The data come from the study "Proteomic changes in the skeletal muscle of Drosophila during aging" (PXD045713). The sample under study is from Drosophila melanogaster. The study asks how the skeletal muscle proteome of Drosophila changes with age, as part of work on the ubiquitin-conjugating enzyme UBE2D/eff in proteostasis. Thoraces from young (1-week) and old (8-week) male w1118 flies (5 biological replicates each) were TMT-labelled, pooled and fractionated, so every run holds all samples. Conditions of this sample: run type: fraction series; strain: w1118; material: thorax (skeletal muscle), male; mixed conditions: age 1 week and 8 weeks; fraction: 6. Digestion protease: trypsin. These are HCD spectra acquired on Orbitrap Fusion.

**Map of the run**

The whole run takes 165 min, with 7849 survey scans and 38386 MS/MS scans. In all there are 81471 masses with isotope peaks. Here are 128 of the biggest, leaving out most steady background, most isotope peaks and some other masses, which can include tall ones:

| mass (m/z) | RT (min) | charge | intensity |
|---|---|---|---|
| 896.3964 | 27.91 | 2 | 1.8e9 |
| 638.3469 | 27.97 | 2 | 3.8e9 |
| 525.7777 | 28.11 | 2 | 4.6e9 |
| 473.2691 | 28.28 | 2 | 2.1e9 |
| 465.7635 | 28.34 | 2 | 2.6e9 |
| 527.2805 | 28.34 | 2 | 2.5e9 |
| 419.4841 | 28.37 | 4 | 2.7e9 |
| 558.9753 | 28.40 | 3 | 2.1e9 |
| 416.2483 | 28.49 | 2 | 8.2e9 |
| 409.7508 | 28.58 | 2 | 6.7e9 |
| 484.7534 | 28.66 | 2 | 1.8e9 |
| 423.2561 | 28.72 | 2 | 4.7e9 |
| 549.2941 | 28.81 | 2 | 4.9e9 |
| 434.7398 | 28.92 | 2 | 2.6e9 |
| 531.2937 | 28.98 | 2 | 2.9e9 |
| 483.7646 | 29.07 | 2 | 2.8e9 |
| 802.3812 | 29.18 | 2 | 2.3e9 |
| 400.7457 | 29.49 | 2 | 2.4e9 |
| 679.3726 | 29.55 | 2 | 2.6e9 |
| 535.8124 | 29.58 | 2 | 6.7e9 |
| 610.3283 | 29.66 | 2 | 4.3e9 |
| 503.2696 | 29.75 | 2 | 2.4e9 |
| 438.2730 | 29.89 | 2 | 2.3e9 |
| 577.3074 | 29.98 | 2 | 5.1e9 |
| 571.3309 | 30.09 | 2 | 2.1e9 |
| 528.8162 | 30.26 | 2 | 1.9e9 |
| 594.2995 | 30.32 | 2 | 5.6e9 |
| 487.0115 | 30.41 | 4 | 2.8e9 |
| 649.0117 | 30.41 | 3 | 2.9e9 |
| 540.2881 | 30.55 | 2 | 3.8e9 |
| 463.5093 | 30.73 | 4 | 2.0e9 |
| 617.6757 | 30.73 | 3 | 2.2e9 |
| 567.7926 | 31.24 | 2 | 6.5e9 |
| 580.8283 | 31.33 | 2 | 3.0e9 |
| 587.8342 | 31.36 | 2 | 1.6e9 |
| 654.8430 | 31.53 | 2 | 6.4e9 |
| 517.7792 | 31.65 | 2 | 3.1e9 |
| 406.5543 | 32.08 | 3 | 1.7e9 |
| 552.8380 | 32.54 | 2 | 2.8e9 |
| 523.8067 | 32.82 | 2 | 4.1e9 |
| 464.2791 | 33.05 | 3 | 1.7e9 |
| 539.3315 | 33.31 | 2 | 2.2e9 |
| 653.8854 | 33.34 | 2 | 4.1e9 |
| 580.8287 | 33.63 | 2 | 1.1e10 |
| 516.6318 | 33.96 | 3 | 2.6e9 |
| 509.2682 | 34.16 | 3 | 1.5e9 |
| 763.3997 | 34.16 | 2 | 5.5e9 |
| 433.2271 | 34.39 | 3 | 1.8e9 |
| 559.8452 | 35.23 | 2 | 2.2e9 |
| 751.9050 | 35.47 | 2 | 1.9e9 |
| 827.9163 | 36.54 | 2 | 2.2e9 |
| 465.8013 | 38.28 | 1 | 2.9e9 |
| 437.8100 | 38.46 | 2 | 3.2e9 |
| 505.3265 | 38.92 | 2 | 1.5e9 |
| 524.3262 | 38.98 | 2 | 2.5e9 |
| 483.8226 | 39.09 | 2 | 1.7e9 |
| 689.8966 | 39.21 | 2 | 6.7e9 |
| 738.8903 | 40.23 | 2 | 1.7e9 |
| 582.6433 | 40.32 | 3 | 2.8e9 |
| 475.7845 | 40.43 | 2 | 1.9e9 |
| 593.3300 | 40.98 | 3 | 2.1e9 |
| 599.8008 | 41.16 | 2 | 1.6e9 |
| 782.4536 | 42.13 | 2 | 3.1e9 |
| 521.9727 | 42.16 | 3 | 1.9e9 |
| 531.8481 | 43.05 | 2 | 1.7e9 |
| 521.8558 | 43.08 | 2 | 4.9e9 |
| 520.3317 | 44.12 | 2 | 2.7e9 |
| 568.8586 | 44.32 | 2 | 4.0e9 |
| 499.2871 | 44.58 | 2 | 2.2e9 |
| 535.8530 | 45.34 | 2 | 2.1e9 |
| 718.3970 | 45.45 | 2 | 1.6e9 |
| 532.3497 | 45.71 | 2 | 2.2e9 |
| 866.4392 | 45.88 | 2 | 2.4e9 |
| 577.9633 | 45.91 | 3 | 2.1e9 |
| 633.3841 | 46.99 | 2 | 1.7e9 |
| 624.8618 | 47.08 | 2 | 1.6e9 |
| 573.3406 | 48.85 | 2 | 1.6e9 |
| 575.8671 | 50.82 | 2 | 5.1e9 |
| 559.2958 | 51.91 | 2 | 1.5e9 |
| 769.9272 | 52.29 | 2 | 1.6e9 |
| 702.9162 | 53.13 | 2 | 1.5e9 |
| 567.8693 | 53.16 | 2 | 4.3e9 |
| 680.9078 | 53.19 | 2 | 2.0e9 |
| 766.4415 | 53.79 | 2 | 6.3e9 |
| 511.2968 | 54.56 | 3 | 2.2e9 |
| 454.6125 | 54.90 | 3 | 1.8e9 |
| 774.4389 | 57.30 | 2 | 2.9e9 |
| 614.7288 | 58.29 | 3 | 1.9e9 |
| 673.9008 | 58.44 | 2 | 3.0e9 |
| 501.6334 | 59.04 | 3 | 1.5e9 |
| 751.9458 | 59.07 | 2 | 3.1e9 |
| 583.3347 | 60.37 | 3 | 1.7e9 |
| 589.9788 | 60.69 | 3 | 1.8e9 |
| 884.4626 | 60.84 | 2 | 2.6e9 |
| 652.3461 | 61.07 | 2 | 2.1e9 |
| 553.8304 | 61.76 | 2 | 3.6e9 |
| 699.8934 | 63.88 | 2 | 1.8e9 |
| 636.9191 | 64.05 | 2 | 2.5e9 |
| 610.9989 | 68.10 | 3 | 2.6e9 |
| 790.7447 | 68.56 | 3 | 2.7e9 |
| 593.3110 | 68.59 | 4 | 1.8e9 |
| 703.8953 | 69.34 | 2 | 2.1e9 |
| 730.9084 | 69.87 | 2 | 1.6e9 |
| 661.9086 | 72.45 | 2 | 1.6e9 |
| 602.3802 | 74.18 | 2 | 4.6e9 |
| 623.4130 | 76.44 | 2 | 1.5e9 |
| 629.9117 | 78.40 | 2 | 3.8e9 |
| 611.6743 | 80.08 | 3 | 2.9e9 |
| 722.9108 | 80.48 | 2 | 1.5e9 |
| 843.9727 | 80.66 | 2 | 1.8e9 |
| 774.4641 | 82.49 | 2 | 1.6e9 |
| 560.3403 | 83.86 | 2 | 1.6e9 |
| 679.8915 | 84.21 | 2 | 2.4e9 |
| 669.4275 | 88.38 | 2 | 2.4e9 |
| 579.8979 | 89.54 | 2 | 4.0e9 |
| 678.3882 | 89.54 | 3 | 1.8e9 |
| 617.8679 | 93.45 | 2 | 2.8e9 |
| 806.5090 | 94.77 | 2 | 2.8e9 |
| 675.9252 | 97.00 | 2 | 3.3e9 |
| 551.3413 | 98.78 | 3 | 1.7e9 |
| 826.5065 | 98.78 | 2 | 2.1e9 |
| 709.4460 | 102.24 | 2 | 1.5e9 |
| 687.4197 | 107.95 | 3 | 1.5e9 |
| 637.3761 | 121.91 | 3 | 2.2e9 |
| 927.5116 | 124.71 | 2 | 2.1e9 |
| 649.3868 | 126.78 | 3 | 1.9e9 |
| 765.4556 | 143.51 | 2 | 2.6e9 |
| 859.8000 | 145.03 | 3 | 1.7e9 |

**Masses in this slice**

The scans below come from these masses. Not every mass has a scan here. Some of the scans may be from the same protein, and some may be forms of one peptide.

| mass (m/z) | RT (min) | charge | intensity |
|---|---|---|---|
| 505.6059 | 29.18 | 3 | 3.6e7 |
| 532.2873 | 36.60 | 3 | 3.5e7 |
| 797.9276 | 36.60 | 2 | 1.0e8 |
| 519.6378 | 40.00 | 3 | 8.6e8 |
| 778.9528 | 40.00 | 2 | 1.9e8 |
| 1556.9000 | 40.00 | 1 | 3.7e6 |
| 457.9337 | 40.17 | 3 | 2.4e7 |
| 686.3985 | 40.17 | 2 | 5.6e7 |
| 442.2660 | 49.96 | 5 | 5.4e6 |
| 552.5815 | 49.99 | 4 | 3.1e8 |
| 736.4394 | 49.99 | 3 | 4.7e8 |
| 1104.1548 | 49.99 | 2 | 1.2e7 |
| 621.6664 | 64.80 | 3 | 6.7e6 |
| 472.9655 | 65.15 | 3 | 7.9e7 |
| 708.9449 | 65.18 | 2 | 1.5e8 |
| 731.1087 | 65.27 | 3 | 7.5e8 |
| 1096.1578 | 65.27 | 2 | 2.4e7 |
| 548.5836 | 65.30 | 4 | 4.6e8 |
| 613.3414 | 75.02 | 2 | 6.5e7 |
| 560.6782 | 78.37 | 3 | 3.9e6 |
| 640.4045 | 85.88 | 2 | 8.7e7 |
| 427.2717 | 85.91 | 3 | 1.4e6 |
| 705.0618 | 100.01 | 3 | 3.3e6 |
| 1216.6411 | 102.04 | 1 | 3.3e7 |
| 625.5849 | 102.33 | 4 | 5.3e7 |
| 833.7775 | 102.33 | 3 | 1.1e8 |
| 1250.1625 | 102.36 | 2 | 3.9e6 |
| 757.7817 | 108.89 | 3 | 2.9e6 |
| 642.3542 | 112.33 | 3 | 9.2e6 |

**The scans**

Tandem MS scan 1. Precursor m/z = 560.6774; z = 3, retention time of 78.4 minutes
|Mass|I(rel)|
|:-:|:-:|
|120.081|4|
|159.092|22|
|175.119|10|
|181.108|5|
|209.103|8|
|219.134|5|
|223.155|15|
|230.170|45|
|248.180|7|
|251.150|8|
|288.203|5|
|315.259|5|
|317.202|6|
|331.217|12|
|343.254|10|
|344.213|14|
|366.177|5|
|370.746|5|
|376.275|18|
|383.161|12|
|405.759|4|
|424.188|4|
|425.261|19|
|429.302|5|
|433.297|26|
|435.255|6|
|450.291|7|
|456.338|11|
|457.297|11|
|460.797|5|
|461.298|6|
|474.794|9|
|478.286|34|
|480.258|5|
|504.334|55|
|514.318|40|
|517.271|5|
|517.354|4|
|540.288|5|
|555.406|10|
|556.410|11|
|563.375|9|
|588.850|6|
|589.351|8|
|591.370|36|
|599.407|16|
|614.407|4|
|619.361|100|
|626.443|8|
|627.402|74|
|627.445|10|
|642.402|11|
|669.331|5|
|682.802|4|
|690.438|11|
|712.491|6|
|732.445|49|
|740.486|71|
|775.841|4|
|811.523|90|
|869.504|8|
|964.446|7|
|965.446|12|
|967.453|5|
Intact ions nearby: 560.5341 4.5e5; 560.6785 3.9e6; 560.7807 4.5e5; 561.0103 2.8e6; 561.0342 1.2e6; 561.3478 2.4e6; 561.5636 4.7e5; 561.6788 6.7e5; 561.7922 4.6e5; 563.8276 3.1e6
Match: [TMT6plex]-NIGILAHIDAGK[TMT6plex] [0.99]
Fragment matches:
m/z 376.275: y1
m/z 433.297: y2
m/z 504.334: y3
m/z 619.361: y4
m/z 732.445: y5
m/z 869.504: y6
m/z 435.255: y6++
m/z 344.213: b1
m/z 457.297: b2
m/z 514.318: b3
m/z 627.402: b4
m/z 740.486: b5
m/z 811.523: b6
m/z 474.794: b7++
m/z 588.850: b9++
m/z 429.302: a2
m/z 599.407: a4
m/z 712.491: a5
m/z 181.108: internal-AH-CO
m/z 209.103: internal-AH
m/z 223.155: internal-HI-CO
m/z 251.150: internal-HI
m/z 366.177: internal-HID
m/z 230.170: intact tag

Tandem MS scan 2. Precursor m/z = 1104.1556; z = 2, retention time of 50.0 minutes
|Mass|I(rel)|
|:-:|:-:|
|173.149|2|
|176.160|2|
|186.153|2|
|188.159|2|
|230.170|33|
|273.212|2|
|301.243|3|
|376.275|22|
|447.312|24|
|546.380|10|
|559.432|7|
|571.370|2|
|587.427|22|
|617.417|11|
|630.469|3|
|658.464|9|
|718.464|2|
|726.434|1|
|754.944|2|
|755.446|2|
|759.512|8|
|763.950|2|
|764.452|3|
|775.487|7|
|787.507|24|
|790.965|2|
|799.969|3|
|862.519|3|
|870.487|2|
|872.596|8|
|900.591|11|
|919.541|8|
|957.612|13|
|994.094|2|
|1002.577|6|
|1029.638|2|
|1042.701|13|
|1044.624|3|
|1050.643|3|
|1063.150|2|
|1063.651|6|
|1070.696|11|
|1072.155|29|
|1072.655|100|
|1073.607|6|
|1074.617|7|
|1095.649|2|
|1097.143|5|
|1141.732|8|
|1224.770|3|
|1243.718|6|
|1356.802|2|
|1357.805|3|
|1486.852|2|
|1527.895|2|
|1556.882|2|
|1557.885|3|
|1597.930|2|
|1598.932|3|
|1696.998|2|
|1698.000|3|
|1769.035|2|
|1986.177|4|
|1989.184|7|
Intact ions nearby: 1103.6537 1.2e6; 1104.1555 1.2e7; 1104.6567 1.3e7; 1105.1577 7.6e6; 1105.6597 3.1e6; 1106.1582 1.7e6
Match: [TMT6plex]-K[TMT6plex]AEIGIAM[Oxidation]GSGTAVAK[TMT6plex] [0.99]
Fragment matches:
m/z 376.275: y1
m/z 447.312: y2
m/z 546.380: y3
m/z 617.417: y4
m/z 718.464: y5
m/z 775.487: y6
m/z 862.519: y7
m/z 919.541: y8
m/z 587.427: b1
m/z 658.464: b2
m/z 787.507: b3
m/z 900.591: b4
m/z 957.612: b5
m/z 1070.696: b6
m/z 1141.732: b7
m/z 1002.577: y9-CH4SO
m/z 1073.607: y10-CH4SO
m/z 1243.718: y12-CH4SO
m/z 1356.802: y13-CH4SO
m/z 1556.882: y15-CH4SO
m/z 1224.770: b8-CH4SO
m/z 1597.930: b13-CH4SO
m/z 1696.998: b14-CH4SO
m/z 559.432: a1
m/z 630.469: a2
m/z 759.512: a3
m/z 872.596: a4
m/z 1042.701: a6
m/z 1072.155: parent-CH4SO++
m/z 1095.649: parent-NH3++
m/z 230.170: intact tag
m/z 1074.617: y10-CH4SO M+1
m/z 1357.805: y13-CH4SO M+1
m/z 1557.885: y15-CH4SO M+1
m/z 1598.932: b13-CH4SO M+1
m/z 1698.000: b14-CH4SO M+1

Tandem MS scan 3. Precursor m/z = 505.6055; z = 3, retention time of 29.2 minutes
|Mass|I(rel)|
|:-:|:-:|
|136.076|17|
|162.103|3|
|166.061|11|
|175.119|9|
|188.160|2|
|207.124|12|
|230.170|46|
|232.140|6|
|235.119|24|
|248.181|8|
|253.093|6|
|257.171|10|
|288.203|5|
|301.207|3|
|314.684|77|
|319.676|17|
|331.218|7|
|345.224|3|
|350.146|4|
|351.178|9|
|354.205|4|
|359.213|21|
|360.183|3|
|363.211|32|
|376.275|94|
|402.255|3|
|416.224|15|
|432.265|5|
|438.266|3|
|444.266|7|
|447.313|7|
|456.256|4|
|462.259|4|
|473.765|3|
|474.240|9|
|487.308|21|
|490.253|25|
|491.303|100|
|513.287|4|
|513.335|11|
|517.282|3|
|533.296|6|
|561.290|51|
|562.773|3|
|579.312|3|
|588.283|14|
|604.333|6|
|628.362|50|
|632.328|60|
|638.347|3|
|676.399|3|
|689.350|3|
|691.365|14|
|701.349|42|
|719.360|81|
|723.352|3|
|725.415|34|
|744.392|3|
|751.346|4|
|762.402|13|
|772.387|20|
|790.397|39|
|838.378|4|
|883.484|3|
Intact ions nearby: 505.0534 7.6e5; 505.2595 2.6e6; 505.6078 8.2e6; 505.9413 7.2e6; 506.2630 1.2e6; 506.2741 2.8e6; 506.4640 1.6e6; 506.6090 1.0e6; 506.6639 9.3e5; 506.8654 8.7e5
Match: [TMT6plex]-EMAASAPHDK[TMT6plex] [0.99]
Fragment matches:
m/z 376.275: y1
m/z 491.303: y2
m/z 628.362: y3
m/z 314.684: y3++
m/z 725.415: y4
m/z 363.211: y4++
m/z 883.484: y6
m/z 513.287: y8++
m/z 359.213: b1
m/z 490.253: b2
m/z 561.290: b3
m/z 632.328: b4
m/z 719.360: b5
m/z 790.397: b6
m/z 354.205: y4-H2O++
m/z 701.349: b5-H2O
m/z 772.387: b6-H2O
m/z 331.218: a1
m/z 462.259: a2
m/z 533.296: a3
m/z 604.333: a4
m/z 691.365: a5
m/z 762.402: a6
m/z 207.124: internal-PH-CO
m/z 235.119: internal-PH
m/z 253.093: internal-HD
m/z 350.146: internal-PHD
m/z 230.170: intact tag

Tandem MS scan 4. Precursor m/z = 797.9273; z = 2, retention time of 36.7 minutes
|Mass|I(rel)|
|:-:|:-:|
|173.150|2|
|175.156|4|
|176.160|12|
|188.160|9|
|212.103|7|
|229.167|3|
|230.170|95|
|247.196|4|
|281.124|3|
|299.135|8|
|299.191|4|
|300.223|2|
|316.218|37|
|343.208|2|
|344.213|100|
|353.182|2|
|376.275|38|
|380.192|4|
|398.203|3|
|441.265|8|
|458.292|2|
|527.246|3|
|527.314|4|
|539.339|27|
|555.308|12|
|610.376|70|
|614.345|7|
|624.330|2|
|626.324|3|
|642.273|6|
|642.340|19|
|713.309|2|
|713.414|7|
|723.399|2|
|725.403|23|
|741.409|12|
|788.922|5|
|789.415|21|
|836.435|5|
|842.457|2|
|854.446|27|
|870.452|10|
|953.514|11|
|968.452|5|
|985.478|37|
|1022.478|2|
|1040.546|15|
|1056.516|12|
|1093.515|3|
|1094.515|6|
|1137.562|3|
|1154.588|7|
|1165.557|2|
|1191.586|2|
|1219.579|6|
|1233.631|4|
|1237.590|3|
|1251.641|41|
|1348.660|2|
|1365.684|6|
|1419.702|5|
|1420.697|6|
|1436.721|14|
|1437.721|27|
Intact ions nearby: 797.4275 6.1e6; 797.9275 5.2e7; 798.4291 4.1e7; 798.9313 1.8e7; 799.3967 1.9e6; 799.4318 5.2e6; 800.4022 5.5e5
Match: [TMT6plex]-NPNSVEDAYK[TMT6plex] [0.99]
Fragment matches:
m/z 376.275: y1
m/z 539.339: y2
m/z 610.376: y3
m/z 725.403: y4
m/z 854.446: y5
m/z 953.514: y6
m/z 1040.546: y7
m/z 1154.588: y8
m/z 1251.641: y9
m/z 626.324: y9++
m/z 344.213: b1
m/z 441.265: b2
m/z 555.308: b3
m/z 642.340: b4
m/z 741.409: b5
m/z 870.452: b6
m/z 985.478: b7
m/z 1056.516: b8
m/z 1219.579: b9
m/z 836.435: y5-H2O
m/z 1137.562: y8-NH3
m/z 1233.631: y9-H2O
m/z 624.330: b4-H2O
m/z 723.399: b5-H2O
m/z 968.452: b7-NH3
m/z 316.218: a1
m/z 527.314: a3
m/z 614.345: a4
m/z 713.414: a5
m/z 842.457: a6
m/z 1191.586: a9
m/z 788.922: parent-H2O++
m/z 789.415: parent-NH3++
m/z 212.103: internal-PN
m/z 281.124: internal-PNS-H2O
m/z 299.135: internal-PNS
m/z 398.203: internal-PNSV
m/z 527.246: internal-PNSVE
m/z 642.273: internal-PNSVED
m/z 230.170: intact tag

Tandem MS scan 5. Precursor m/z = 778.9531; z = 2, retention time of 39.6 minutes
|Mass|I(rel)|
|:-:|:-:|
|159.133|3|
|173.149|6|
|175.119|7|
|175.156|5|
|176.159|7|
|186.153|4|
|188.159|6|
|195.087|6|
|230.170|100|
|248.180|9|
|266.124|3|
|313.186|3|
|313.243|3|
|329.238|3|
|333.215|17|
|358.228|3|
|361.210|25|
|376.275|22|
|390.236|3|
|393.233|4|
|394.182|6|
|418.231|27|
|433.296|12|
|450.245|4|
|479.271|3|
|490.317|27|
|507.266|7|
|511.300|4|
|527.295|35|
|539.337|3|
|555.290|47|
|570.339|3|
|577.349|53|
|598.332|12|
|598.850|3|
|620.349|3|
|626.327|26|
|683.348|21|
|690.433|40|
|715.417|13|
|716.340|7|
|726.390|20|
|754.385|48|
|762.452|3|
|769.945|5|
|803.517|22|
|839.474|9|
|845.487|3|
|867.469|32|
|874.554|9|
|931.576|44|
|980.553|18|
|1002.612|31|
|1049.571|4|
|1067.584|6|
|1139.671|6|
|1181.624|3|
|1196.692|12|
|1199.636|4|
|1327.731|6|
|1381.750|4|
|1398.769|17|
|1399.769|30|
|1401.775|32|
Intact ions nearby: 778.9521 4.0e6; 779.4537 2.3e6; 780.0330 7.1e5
Match: [TMT6plex]-MGHAGAIISGGK[TMT6plex] [0.99]
Fragment matches:
m/z 376.275: y1
m/z 433.296: y2
m/z 490.317: y3
m/z 577.349: y4
m/z 690.433: y5
m/z 803.517: y6
m/z 874.554: y7
m/z 931.576: y8
m/z 1002.612: y9
m/z 1139.671: y10
m/z 570.339: y10++
m/z 1196.692: y11
m/z 598.850: y11++
m/z 361.210: b1
m/z 418.231: b2
m/z 555.290: b3
m/z 626.327: b4
m/z 683.348: b5
m/z 754.385: b6
m/z 867.469: b7
m/z 980.553: b8
m/z 1067.584: b9
m/z 1181.624: b11
m/z 1049.571: b9-H2O
m/z 333.215: a1
m/z 390.236: a2
m/z 527.295: a3
m/z 598.332: a4
m/z 726.390: a6
m/z 839.474: a7
m/z 769.945: parent-H2O++
m/z 195.087: internal-GH
m/z 266.124: internal-GHA
m/z 313.186: internal-AGAI
m/z 230.170: intact tag

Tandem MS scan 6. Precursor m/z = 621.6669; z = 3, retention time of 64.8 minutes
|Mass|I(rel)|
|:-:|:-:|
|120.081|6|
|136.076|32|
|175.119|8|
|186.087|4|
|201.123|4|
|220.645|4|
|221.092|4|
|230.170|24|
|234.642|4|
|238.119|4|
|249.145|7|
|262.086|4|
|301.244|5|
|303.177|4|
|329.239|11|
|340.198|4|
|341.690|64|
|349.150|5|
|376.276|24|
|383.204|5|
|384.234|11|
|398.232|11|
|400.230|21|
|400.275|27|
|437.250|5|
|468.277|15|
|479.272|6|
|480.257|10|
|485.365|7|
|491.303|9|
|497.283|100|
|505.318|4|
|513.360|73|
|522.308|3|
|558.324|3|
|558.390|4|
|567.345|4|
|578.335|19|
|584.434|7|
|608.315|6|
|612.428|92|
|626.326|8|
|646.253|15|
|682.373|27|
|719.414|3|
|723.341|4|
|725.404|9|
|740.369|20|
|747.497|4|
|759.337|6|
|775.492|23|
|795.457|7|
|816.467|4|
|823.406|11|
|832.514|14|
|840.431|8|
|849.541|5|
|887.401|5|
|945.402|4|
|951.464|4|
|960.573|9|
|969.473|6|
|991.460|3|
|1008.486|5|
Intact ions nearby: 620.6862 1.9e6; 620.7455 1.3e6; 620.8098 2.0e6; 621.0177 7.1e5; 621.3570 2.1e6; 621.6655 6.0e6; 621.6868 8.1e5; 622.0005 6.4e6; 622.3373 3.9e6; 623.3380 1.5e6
Match: [TMT6plex]-THVDIVEDFSDK[TMT6plex] [0.99]
Fragment matches:
m/z 376.276: y1
m/z 491.303: y2
m/z 578.335: y3
m/z 725.404: y4
m/z 840.431: y5
m/z 969.473: y6
m/z 468.277: b2
m/z 234.642: b2++
m/z 567.345: b3
m/z 682.373: b4
m/z 341.690: b4++
m/z 795.457: b5
m/z 398.232: b5++
m/z 823.406: y5-NH3
m/z 951.464: y6-H2O
m/z 120.081: immonium F
m/z 230.170: intact tag

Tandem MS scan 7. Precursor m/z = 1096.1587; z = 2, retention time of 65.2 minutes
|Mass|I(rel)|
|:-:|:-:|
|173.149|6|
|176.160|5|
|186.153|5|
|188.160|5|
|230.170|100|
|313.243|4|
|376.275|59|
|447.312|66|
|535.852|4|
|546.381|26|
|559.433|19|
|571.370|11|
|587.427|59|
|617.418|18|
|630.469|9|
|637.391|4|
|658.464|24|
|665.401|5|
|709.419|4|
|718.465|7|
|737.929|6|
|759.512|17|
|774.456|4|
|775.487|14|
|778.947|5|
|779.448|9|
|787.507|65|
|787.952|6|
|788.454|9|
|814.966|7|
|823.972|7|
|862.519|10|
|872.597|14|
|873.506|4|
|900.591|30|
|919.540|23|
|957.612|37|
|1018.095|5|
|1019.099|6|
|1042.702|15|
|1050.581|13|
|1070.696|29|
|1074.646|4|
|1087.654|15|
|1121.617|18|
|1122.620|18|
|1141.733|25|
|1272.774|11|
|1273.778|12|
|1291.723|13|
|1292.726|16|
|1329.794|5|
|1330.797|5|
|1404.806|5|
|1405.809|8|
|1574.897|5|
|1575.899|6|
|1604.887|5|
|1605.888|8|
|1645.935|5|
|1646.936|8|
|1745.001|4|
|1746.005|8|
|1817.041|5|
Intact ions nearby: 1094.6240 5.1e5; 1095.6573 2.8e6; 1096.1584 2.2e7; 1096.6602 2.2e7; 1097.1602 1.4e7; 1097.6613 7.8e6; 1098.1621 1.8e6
Against scan 2, this peptide measures about 15.99 Da lighter. The peaks in common include that scan's y1, y2, y3, y4, y5, y6, y7 and y8.
Match: [TMT6plex]-K[TMT6plex]AEIGIAMGSGTAVAK[TMT6plex] [0.99]
Fragment matches:
m/z 376.275: y1
m/z 447.312: y2
m/z 546.381: y3
m/z 617.418: y4
m/z 718.465: y5
m/z 775.487: y6
m/z 862.519: y7
m/z 919.540: y8
m/z 1050.581: y9
m/z 1121.617: y10
m/z 1291.723: y12
m/z 1404.806: y13
m/z 1604.887: y15
m/z 587.427: b1
m/z 658.464: b2
m/z 787.507: b3
m/z 900.591: b4
m/z 957.612: b5
m/z 1070.696: b6
m/z 1141.733: b7
m/z 1272.774: b8
m/z 1329.794: b9
m/z 665.401: b9++
m/z 1574.897: b12
m/z 787.952: b12++
m/z 1645.935: b13
m/z 1745.001: b14
m/z 778.947: b12-H2O++
m/z 559.433: a1
m/z 630.469: a2
m/z 759.512: a3
m/z 872.597: a4
m/z 1042.702: a6
m/z 1087.654: parent-NH3++
m/z 230.170: intact tag
m/z 788.454: b12++ M+1
m/z 1122.620: y10 M+1
m/z 1273.778: b8 M+1
m/z 1292.726: y12 M+1
m/z 1330.797: b9 M+1
m/z 1405.809: y13 M+1
m/z 1575.899: b12 M+1
m/z 1605.888: y15 M+1
m/z 1646.936: b13 M+1
m/z 1746.005: b14 M+1

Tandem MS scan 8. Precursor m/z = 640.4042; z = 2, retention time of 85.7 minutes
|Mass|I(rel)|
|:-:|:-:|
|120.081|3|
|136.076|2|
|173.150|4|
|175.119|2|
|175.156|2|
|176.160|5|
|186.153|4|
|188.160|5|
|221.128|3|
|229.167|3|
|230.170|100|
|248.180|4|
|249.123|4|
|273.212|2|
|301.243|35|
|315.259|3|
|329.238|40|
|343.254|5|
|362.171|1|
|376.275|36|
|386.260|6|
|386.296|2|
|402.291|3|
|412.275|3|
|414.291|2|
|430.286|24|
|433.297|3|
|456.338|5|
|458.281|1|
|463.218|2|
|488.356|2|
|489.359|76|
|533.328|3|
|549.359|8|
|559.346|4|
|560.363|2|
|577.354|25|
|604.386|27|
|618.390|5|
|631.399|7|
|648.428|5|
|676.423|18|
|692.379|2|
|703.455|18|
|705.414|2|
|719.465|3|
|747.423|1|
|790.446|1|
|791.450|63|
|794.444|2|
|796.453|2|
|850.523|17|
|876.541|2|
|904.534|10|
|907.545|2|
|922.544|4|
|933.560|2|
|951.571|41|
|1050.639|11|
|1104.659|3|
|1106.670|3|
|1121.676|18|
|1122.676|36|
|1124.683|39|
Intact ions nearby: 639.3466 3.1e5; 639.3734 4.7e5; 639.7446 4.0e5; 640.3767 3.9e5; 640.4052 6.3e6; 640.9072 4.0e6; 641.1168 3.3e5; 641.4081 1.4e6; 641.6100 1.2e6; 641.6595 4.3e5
Match: [TMT6plex]-VTFVDLK[TMT6plex] [0.99]
Fragment matches:
m/z 376.275: y1
m/z 489.359: y2
m/z 604.386: y3
m/z 703.455: y4
m/z 850.523: y5
m/z 951.571: y6
m/z 329.238: b1
m/z 430.286: b2
m/z 577.354: b3
m/z 676.423: b4
m/z 791.450: b5
m/z 904.534: b6
m/z 933.560: y6-H2O
m/z 412.275: b2-H2O
m/z 559.346: b3-H2O
m/z 301.243: a1
m/z 402.291: a2
m/z 549.359: a3
m/z 648.428: a4
m/z 876.541: a6
m/z 631.399: parent-H2O++
m/z 221.128: internal-TF-CO
m/z 249.123: internal-TF
m/z 362.171: internal-FVD
m/z 463.218: internal-TFVD
m/z 120.081: immonium F
m/z 230.170: intact tag

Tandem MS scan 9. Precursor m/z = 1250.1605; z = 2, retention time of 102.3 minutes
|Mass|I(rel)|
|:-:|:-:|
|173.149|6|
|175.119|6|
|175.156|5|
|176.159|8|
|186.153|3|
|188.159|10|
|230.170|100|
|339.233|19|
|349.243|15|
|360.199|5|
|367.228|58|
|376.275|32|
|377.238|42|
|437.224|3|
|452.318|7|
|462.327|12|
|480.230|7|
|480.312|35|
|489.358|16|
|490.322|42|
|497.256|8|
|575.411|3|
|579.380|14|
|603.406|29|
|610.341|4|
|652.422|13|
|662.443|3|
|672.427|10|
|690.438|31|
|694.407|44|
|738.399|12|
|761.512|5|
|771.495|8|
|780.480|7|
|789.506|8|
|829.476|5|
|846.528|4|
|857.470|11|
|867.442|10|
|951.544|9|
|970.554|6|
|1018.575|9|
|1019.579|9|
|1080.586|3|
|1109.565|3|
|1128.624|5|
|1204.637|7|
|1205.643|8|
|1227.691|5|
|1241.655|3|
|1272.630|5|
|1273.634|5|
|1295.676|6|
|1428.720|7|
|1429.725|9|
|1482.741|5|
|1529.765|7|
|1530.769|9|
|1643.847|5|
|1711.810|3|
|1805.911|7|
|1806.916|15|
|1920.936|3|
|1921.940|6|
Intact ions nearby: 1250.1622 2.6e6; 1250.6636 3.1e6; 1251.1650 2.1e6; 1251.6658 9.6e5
Match: [TMT6plex]-FLLSVGGDADTNEGNQYIK[TMT6plex] [0.99]
Fragment matches:
m/z 376.275: y1
m/z 489.358: y2
m/z 652.422: y3
m/z 780.480: y4
m/z 951.544: y6
m/z 1080.586: y7
m/z 1295.676: y9
m/z 377.238: b1
m/z 490.322: b2
m/z 603.406: b3
m/z 690.438: b4
m/z 789.506: b5
m/z 846.528: b6
m/z 1018.575: b8
m/z 1204.637: b10
m/z 672.427: b4-H2O
m/z 771.495: b5-H2O
m/z 1530.769: b13-H2O
m/z 349.243: a1
m/z 462.327: a2
m/z 575.411: a3
m/z 662.443: a4
m/z 761.512: a5
m/z 1241.655: parent-NH3++
m/z 230.170: intact tag
m/z 1019.579: b8 M+1
m/z 1205.643: b10 M+1

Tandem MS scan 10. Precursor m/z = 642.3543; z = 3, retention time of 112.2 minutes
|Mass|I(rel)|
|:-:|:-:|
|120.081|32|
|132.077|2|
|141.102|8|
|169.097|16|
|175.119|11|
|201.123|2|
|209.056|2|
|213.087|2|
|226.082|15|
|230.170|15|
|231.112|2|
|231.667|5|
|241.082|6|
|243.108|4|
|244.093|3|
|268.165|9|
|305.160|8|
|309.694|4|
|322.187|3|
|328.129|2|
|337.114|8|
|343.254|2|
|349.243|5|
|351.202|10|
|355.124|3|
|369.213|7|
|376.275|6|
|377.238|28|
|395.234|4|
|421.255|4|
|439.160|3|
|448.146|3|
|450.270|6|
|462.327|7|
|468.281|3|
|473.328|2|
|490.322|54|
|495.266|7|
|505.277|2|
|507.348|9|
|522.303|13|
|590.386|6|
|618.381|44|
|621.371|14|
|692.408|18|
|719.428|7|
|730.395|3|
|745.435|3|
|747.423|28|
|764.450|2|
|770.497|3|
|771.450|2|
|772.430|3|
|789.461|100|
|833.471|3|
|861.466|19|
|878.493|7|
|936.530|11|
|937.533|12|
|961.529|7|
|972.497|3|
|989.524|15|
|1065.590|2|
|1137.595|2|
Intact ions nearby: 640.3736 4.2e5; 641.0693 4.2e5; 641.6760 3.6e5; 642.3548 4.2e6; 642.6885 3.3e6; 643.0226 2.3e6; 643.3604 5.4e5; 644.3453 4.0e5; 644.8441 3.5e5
Match: [TMT6plex]-FIQENQFPAVTVFR [0.99]
Fragment matches:
m/z 175.119: y1
m/z 322.187: y2
m/z 421.255: y3
m/z 522.303: y4
m/z 621.371: y5
m/z 692.408: y6
m/z 789.461: y7
m/z 395.234: y7++
m/z 936.530: y8
m/z 377.238: b1
m/z 490.322: b2
m/z 618.381: b3
m/z 747.423: b4
m/z 861.466: b5
m/z 989.524: b6
m/z 305.160: y2-NH3
m/z 505.277: y4-NH3
m/z 771.450: y7-H2O
m/z 772.430: y7-NH3
m/z 730.395: b4-NH3
m/z 972.497: b6-NH3
m/z 349.243: a1
m/z 462.327: a2
m/z 590.386: a3
m/z 719.428: a4
m/z 833.471: a5
m/z 961.529: a6
m/z 141.102: internal-PA-CO
m/z 169.097: internal-PA
m/z 201.123: internal-VT
m/z 226.082: internal-EN-H2O
m/z 243.108: internal-NQ
m/z 244.093: internal-EN
m/z 268.165: internal-PAV
m/z 369.213: internal-PAVT
m/z 468.281: internal-PAVTV
m/z 120.081: immonium F
m/z 230.170: intact tag
m/z 937.533: y8 M+1

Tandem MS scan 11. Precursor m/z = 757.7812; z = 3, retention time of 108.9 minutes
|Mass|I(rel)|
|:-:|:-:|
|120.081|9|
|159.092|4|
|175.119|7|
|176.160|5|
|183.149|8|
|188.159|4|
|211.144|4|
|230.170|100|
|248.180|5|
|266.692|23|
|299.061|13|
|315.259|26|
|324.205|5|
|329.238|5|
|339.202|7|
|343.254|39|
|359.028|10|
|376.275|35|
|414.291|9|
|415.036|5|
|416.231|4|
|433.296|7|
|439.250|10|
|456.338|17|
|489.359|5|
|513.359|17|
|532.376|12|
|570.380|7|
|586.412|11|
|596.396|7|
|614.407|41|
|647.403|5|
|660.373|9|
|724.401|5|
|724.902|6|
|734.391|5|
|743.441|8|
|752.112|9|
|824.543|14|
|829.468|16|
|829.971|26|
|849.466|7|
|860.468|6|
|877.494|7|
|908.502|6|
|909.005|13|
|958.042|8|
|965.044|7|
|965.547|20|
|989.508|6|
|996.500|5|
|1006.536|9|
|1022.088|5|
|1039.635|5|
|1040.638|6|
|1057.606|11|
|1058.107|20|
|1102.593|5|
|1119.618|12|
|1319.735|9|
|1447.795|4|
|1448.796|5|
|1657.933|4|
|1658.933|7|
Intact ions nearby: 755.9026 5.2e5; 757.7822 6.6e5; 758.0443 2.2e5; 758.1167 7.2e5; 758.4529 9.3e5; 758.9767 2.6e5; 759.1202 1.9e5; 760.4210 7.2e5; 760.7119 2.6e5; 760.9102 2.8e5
Match: [TMT6plex]-ILGTPIQSIIETEDRK[TMT6plex] [0.99]
Fragment matches:
m/z 376.275: y1
m/z 532.376: y2
m/z 266.692: y2++
m/z 647.403: y3
m/z 324.205: y3++
m/z 877.494: y5
m/z 439.250: y5++
m/z 1006.536: y6
m/z 1119.618: y7
m/z 1319.735: y9
m/z 660.373: y9++
m/z 1447.795: y10
m/z 724.401: y10++
m/z 1657.933: y12
m/z 829.468: y12++
m/z 908.502: y14++
m/z 965.044: y15++
m/z 343.254: b1
m/z 456.338: b2
m/z 513.359: b3
m/z 614.407: b4
m/z 824.543: b6
m/z 1039.635: b8
m/z 860.468: y5-NH3
m/z 989.508: y6-NH3
m/z 1102.593: y7-NH3
m/z 596.396: b4-H2O
m/z 315.259: a1
m/z 586.412: a4
m/z 752.112: parent-NH3+++
m/z 183.149: internal-PI-CO
m/z 211.144: internal-PI
m/z 339.202: internal-PIQ
m/z 230.170: intact tag
m/z 724.902: y10++ M+1
m/z 829.971: y12++ M+1
m/z 1040.638: b8 M+1
m/z 1448.796: y10 M+1
m/z 1658.933: y12 M+1

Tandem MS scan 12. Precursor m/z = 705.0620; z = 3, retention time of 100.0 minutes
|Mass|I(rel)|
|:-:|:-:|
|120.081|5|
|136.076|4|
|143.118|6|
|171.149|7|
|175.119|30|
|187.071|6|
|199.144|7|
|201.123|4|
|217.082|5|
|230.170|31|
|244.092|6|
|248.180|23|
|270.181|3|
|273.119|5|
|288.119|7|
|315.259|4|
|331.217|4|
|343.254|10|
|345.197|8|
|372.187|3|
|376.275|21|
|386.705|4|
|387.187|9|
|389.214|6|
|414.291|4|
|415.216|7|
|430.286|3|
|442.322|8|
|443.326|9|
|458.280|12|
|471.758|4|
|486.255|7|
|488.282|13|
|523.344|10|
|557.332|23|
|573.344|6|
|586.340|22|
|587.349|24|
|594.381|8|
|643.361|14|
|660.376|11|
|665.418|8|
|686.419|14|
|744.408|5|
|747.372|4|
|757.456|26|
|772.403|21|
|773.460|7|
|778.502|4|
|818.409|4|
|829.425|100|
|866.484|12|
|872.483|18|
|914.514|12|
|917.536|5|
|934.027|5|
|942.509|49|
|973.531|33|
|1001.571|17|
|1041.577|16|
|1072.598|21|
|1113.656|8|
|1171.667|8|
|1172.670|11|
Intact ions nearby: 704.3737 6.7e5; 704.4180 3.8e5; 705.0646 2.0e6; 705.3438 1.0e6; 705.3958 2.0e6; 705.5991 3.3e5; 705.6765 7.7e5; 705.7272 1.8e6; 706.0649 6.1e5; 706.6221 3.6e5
Match: [TMT6plex]-DLQGEGIVVTDAVVVVDR [0.99]
Fragment matches:
m/z 175.119: y1
m/z 389.214: y3
m/z 488.282: y4
m/z 587.349: y5
m/z 686.419: y6
m/z 757.456: y7
m/z 872.483: y8
m/z 973.531: y9
m/z 1072.598: y10
m/z 1171.667: y11
m/z 345.197: b1
m/z 458.280: b2
m/z 586.340: b3
m/z 643.361: b4
m/z 772.403: b5
m/z 829.425: b6
m/z 942.509: b7
m/z 1041.577: b8
m/z 273.119: y2-NH3
m/z 372.187: y3-NH3
m/z 430.286: a2
m/z 744.408: a5
m/z 914.514: a7
m/z 171.149: internal-VV-CO
m/z 187.071: internal-GE
m/z 199.144: internal-VV
m/z 201.123: internal-VT
m/z 217.082: internal-TD
m/z 244.092: internal-GEG
m/z 270.181: internal-GIV
m/z 288.119: internal-TDA
m/z 387.187: internal-VTDA
m/z 415.216: internal-VVTD
m/z 230.170: intact tag
m/z 1172.670: y11 M+1

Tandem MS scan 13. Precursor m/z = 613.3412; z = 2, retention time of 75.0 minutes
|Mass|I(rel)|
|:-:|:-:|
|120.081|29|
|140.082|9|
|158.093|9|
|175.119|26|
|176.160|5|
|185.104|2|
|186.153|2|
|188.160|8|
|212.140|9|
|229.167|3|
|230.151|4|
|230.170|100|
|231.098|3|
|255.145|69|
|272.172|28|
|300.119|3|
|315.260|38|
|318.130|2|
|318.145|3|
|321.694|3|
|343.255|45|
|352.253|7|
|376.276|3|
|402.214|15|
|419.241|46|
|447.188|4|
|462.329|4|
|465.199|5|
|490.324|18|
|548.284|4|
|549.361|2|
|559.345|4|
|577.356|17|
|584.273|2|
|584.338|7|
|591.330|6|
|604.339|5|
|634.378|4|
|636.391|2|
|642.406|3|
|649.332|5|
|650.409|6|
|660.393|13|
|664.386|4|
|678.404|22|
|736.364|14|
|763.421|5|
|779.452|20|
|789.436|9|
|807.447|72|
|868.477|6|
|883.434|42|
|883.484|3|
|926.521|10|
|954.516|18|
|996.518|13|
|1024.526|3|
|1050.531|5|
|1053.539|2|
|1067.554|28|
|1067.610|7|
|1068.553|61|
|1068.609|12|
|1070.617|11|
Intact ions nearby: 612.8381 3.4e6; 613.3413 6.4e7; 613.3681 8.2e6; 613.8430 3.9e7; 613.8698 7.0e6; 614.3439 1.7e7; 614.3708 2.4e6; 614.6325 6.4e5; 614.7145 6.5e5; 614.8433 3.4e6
Match: [TMT6plex]-IFSTEFPR [0.99]
Fragment matches:
m/z 175.119: y1
m/z 272.172: y2
m/z 419.241: y3
m/z 548.284: y4
m/z 649.332: y5
m/z 736.364: y6
m/z 883.434: y7
m/z 343.255: b1
m/z 490.324: b2
m/z 577.356: b3
m/z 678.404: b4
m/z 807.447: b5
m/z 954.516: b6
m/z 158.093: y1-NH3
m/z 255.145: y2-NH3
m/z 402.214: y3-NH3
m/z 559.345: b3-H2O
m/z 660.393: b4-H2O
m/z 789.436: b5-H2O
m/z 315.260: a1
m/z 462.329: a2
m/z 549.361: a3
m/z 650.409: a4
m/z 779.452: a5
m/z 926.521: a6
m/z 604.339: parent-H2O++
m/z 231.098: internal-TE
m/z 300.119: internal-STE-H2O
m/z 318.130: internal-STE
m/z 465.199: internal-FSTE
m/z 120.081: immonium F
m/z 230.170: intact tag

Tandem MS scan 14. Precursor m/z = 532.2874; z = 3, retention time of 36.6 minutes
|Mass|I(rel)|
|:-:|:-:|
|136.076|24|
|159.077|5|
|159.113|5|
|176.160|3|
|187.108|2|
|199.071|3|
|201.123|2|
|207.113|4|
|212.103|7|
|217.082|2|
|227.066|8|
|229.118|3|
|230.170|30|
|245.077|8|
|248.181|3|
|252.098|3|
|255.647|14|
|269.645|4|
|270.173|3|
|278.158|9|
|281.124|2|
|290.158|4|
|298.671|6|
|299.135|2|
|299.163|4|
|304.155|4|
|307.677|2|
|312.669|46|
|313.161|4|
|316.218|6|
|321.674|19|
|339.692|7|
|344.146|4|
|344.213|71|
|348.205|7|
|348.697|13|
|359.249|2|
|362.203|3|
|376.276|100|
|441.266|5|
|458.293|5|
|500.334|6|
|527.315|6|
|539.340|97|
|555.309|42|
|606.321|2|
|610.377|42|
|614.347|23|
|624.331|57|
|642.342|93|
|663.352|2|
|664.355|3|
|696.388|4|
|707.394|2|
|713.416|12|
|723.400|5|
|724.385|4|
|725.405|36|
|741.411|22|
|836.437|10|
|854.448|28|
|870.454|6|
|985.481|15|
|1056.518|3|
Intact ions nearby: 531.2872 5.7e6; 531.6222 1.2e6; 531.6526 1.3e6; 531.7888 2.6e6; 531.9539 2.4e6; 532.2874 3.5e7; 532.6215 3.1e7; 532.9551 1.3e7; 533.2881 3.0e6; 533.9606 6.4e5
The same neutral mass as scan 4, in a different charge state and at about the same time. The peaks in common include scan 4's b6, b7, b8, y1, y2, y3, y4 and y5.
Match: [TMT6plex]-NPNSVEDAYK[TMT6plex] [0.99]
Fragment matches:
m/z 376.276: y1
m/z 539.340: y2
m/z 270.173: y2++
m/z 610.377: y3
m/z 725.405: y4
m/z 854.448: y5
m/z 344.213: b1
m/z 441.266: b2
m/z 555.309: b3
m/z 642.342: b4
m/z 741.411: b5
m/z 870.454: b6
m/z 985.481: b7
m/z 1056.518: b8
m/z 359.249: y1-NH3
m/z 707.394: y4-H2O
m/z 836.437: y5-H2O
m/z 624.331: b4-H2O
m/z 723.400: b5-H2O
m/z 724.385: b5-NH3
m/z 316.218: a1
m/z 527.315: a3
m/z 614.347: a4
m/z 713.416: a5
m/z 159.113: internal-SV-CO
m/z 187.108: internal-SV
m/z 201.123: internal-VE-CO
m/z 212.103: internal-PN
m/z 217.082: internal-ED-CO
m/z 227.066: internal-ED-H2O
m/z 229.118: internal-VE
m/z 245.077: internal-ED
m/z 281.124: internal-PNS-H2O
m/z 299.135: internal-PNS
m/z 344.146: internal-VED
m/z 136.076: immonium Y
m/z 230.170: intact tag

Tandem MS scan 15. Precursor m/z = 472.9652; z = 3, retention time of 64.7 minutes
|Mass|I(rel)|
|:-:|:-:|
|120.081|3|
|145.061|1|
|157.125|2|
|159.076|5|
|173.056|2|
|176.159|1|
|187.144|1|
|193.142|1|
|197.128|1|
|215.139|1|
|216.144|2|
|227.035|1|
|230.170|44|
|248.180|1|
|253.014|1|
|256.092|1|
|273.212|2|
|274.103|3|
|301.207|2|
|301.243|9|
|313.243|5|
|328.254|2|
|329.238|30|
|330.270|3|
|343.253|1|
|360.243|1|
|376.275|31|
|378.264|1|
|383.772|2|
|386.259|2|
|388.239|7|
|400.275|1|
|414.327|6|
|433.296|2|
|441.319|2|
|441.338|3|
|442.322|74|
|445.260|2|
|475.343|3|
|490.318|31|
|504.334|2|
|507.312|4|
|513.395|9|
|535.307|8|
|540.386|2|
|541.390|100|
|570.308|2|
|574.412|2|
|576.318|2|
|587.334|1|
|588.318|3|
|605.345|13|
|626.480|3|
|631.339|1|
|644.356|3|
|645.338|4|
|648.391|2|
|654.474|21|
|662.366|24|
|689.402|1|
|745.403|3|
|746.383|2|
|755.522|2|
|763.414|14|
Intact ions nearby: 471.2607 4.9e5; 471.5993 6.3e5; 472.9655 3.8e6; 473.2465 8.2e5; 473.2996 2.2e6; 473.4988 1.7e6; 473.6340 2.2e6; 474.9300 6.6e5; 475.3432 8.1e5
Match: [TMT6plex]-VIVITGDNK[TMT6plex] [0.99]
Fragment matches:
m/z 376.275: y1
m/z 490.318: y2
m/z 605.345: y3
m/z 662.366: y4
m/z 763.414: y5
m/z 329.238: b1
m/z 442.322: b2
m/z 541.390: b3
m/z 654.474: b4
m/z 755.522: b5
m/z 587.334: y3-H2O
m/z 588.318: y3-NH3
m/z 644.356: y4-H2O
m/z 645.338: y4-NH3
m/z 745.403: y5-H2O
m/z 746.383: y5-NH3
m/z 301.243: a1
m/z 414.327: a2
m/z 513.395: a3
m/z 626.480: a4
m/z 145.061: internal-GD-CO
m/z 159.076: internal-TG
m/z 173.056: internal-GD
m/z 187.144: internal-IT-CO
m/z 197.128: internal-IT-H2O
m/z 215.139: internal-IT
m/z 256.092: internal-TGD-H2O
m/z 274.103: internal-TGD
m/z 230.170: intact tag

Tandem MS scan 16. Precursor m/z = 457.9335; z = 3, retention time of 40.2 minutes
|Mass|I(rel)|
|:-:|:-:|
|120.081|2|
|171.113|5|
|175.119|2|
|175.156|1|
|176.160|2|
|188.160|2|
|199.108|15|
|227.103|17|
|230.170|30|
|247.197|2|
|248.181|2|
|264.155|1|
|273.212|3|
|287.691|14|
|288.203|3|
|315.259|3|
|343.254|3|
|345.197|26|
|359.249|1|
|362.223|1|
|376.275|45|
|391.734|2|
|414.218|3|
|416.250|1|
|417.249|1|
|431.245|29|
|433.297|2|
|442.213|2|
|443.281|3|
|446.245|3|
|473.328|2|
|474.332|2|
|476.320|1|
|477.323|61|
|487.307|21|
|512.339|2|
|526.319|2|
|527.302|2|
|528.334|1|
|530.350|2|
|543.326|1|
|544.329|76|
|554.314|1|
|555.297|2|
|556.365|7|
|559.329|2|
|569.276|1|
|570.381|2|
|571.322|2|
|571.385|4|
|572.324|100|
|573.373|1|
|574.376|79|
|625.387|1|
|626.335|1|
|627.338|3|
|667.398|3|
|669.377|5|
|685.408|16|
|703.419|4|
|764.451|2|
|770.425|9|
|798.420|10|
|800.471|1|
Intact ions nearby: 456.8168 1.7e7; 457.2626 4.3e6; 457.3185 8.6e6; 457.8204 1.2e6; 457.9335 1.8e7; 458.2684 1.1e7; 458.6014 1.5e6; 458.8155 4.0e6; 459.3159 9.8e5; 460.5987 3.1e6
Match: [TMT6plex]-DNLPEPTK[TMT6plex] [0.99]
Fragment matches:
m/z 376.275: y1
m/z 477.323: y2
m/z 574.376: y3
m/z 287.691: y3++
m/z 703.419: y4
m/z 800.471: y5
m/z 345.197: b1
m/z 572.324: b3
m/z 669.377: b4
m/z 798.420: b5
m/z 359.249: y1-NH3
m/z 556.365: y3-H2O
m/z 685.408: y4-H2O
m/z 391.734: y5-H2O++
m/z 442.213: b2-NH3
m/z 554.314: b3-H2O
m/z 555.297: b3-NH3
m/z 431.245: a2
m/z 544.329: a3
m/z 770.425: a5
m/z 171.113: internal-PT-CO
m/z 199.108: internal-PT
m/z 227.103: internal-PE
m/z 230.170: intact tag

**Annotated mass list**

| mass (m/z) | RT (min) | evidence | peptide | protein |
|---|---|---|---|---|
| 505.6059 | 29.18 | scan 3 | [TMT6plex]-EMAASAPHDK[TMT6plex] | Ntan1 |
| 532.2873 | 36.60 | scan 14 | [TMT6plex]-NPNSVEDAYK[TMT6plex] | gag |
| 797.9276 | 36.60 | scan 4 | [TMT6plex]-NPNSVEDAYK[TMT6plex] | gag |
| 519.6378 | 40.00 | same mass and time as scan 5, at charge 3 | [TMT6plex]-MGHAGAIISGGK[TMT6plex] | Scsalpha1 |
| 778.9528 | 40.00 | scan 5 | [TMT6plex]-MGHAGAIISGGK[TMT6plex] | Scsalpha1 |
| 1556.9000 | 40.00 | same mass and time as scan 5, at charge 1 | [TMT6plex]-MGHAGAIISGGK[TMT6plex] | Scsalpha1 |
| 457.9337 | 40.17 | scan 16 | [TMT6plex]-DNLPEPTK[TMT6plex] | gag |
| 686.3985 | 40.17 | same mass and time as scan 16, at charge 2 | [TMT6plex]-DNLPEPTK[TMT6plex] | gag |
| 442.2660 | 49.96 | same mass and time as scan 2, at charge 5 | [TMT6plex]-K[TMT6plex]AEIGIAM[Oxidation]GSGTAVAK[TMT6plex] | SERCA |
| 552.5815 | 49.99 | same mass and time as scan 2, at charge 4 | [TMT6plex]-K[TMT6plex]AEIGIAM[Oxidation]GSGTAVAK[TMT6plex] | SERCA |
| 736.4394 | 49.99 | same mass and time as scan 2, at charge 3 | [TMT6plex]-K[TMT6plex]AEIGIAM[Oxidation]GSGTAVAK[TMT6plex] | SERCA |
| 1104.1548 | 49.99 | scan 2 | [TMT6plex]-K[TMT6plex]AEIGIAM[Oxidation]GSGTAVAK[TMT6plex] | SERCA |
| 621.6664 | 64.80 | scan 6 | [TMT6plex]-THVDIVEDFSDK[TMT6plex] | r-l |
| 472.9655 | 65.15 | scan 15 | [TMT6plex]-VIVITGDNK[TMT6plex] | SERCA |
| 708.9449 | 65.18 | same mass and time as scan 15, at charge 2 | [TMT6plex]-VIVITGDNK[TMT6plex] | SERCA |
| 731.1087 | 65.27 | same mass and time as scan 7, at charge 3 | [TMT6plex]-K[TMT6plex]AEIGIAMGSGTAVAK[TMT6plex] | SERCA |
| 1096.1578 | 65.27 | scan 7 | [TMT6plex]-K[TMT6plex]AEIGIAMGSGTAVAK[TMT6plex] | SERCA |
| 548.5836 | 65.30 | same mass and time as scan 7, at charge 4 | [TMT6plex]-K[TMT6plex]AEIGIAMGSGTAVAK[TMT6plex] | SERCA |
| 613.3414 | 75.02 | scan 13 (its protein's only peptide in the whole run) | [TMT6plex]-IFSTEFPR | FI20725p1 (I7CDY4) (rests on one peptide) |
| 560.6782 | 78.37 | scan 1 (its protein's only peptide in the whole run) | [TMT6plex]-NIGILAHIDAGK[TMT6plex] | mRRF2 (rests on one peptide) |
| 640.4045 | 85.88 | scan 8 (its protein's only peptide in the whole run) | [TMT6plex]-VTFVDLK[TMT6plex] | SF2 (rests on one peptide) |
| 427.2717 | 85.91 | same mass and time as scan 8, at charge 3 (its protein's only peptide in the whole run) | [TMT6plex]-VTFVDLK[TMT6plex] | SF2 (rests on one peptide) |
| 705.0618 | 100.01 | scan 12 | [TMT6plex]-DLQGEGIVVTDAVVVVDR | r-l |
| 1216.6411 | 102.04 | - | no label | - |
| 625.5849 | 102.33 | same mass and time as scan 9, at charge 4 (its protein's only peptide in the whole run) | [TMT6plex]-FLLSVGGDADTNEGNQYIK[TMT6plex] | Idgf3 (rests on one peptide) |
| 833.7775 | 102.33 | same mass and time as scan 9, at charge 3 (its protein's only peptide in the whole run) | [TMT6plex]-FLLSVGGDADTNEGNQYIK[TMT6plex] | Idgf3 (rests on one peptide) |
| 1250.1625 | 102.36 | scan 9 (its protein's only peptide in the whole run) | [TMT6plex]-FLLSVGGDADTNEGNQYIK[TMT6plex] | Idgf3 (rests on one peptide) |
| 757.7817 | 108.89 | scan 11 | [TMT6plex]-ILGTPIQSIIETEDRK[TMT6plex] | r |
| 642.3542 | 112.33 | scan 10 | [TMT6plex]-FIQENQFPAVTVFR | Ntan1 |

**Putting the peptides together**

- Scans 2, 7 and 15: 2 peptides of Calcium-transporting ATPase sarcoplasmic/endoplasmic reticulum type (SERCA, P22700). These scans cover residues 621-629 and 713-728 of its 1020 residues.
- Scans 3 and 10: 2 peptides of LD05256p (Ntan1, Q8MSD1). These scans cover residues 54-63 and 276-289 of its 310 residues.
- Scans 4, 14 and 16: 2 peptides of Gag protein (gag, Q9NHF8). These scans cover residues 154-161 and 168-177 of its 311 residues.
- Scans 6 and 12: 2 peptides of Uridine 5'-monophosphate synthase (r-l, Q01637). These scans cover residues 139-156 and 288-299 of its 493 residues.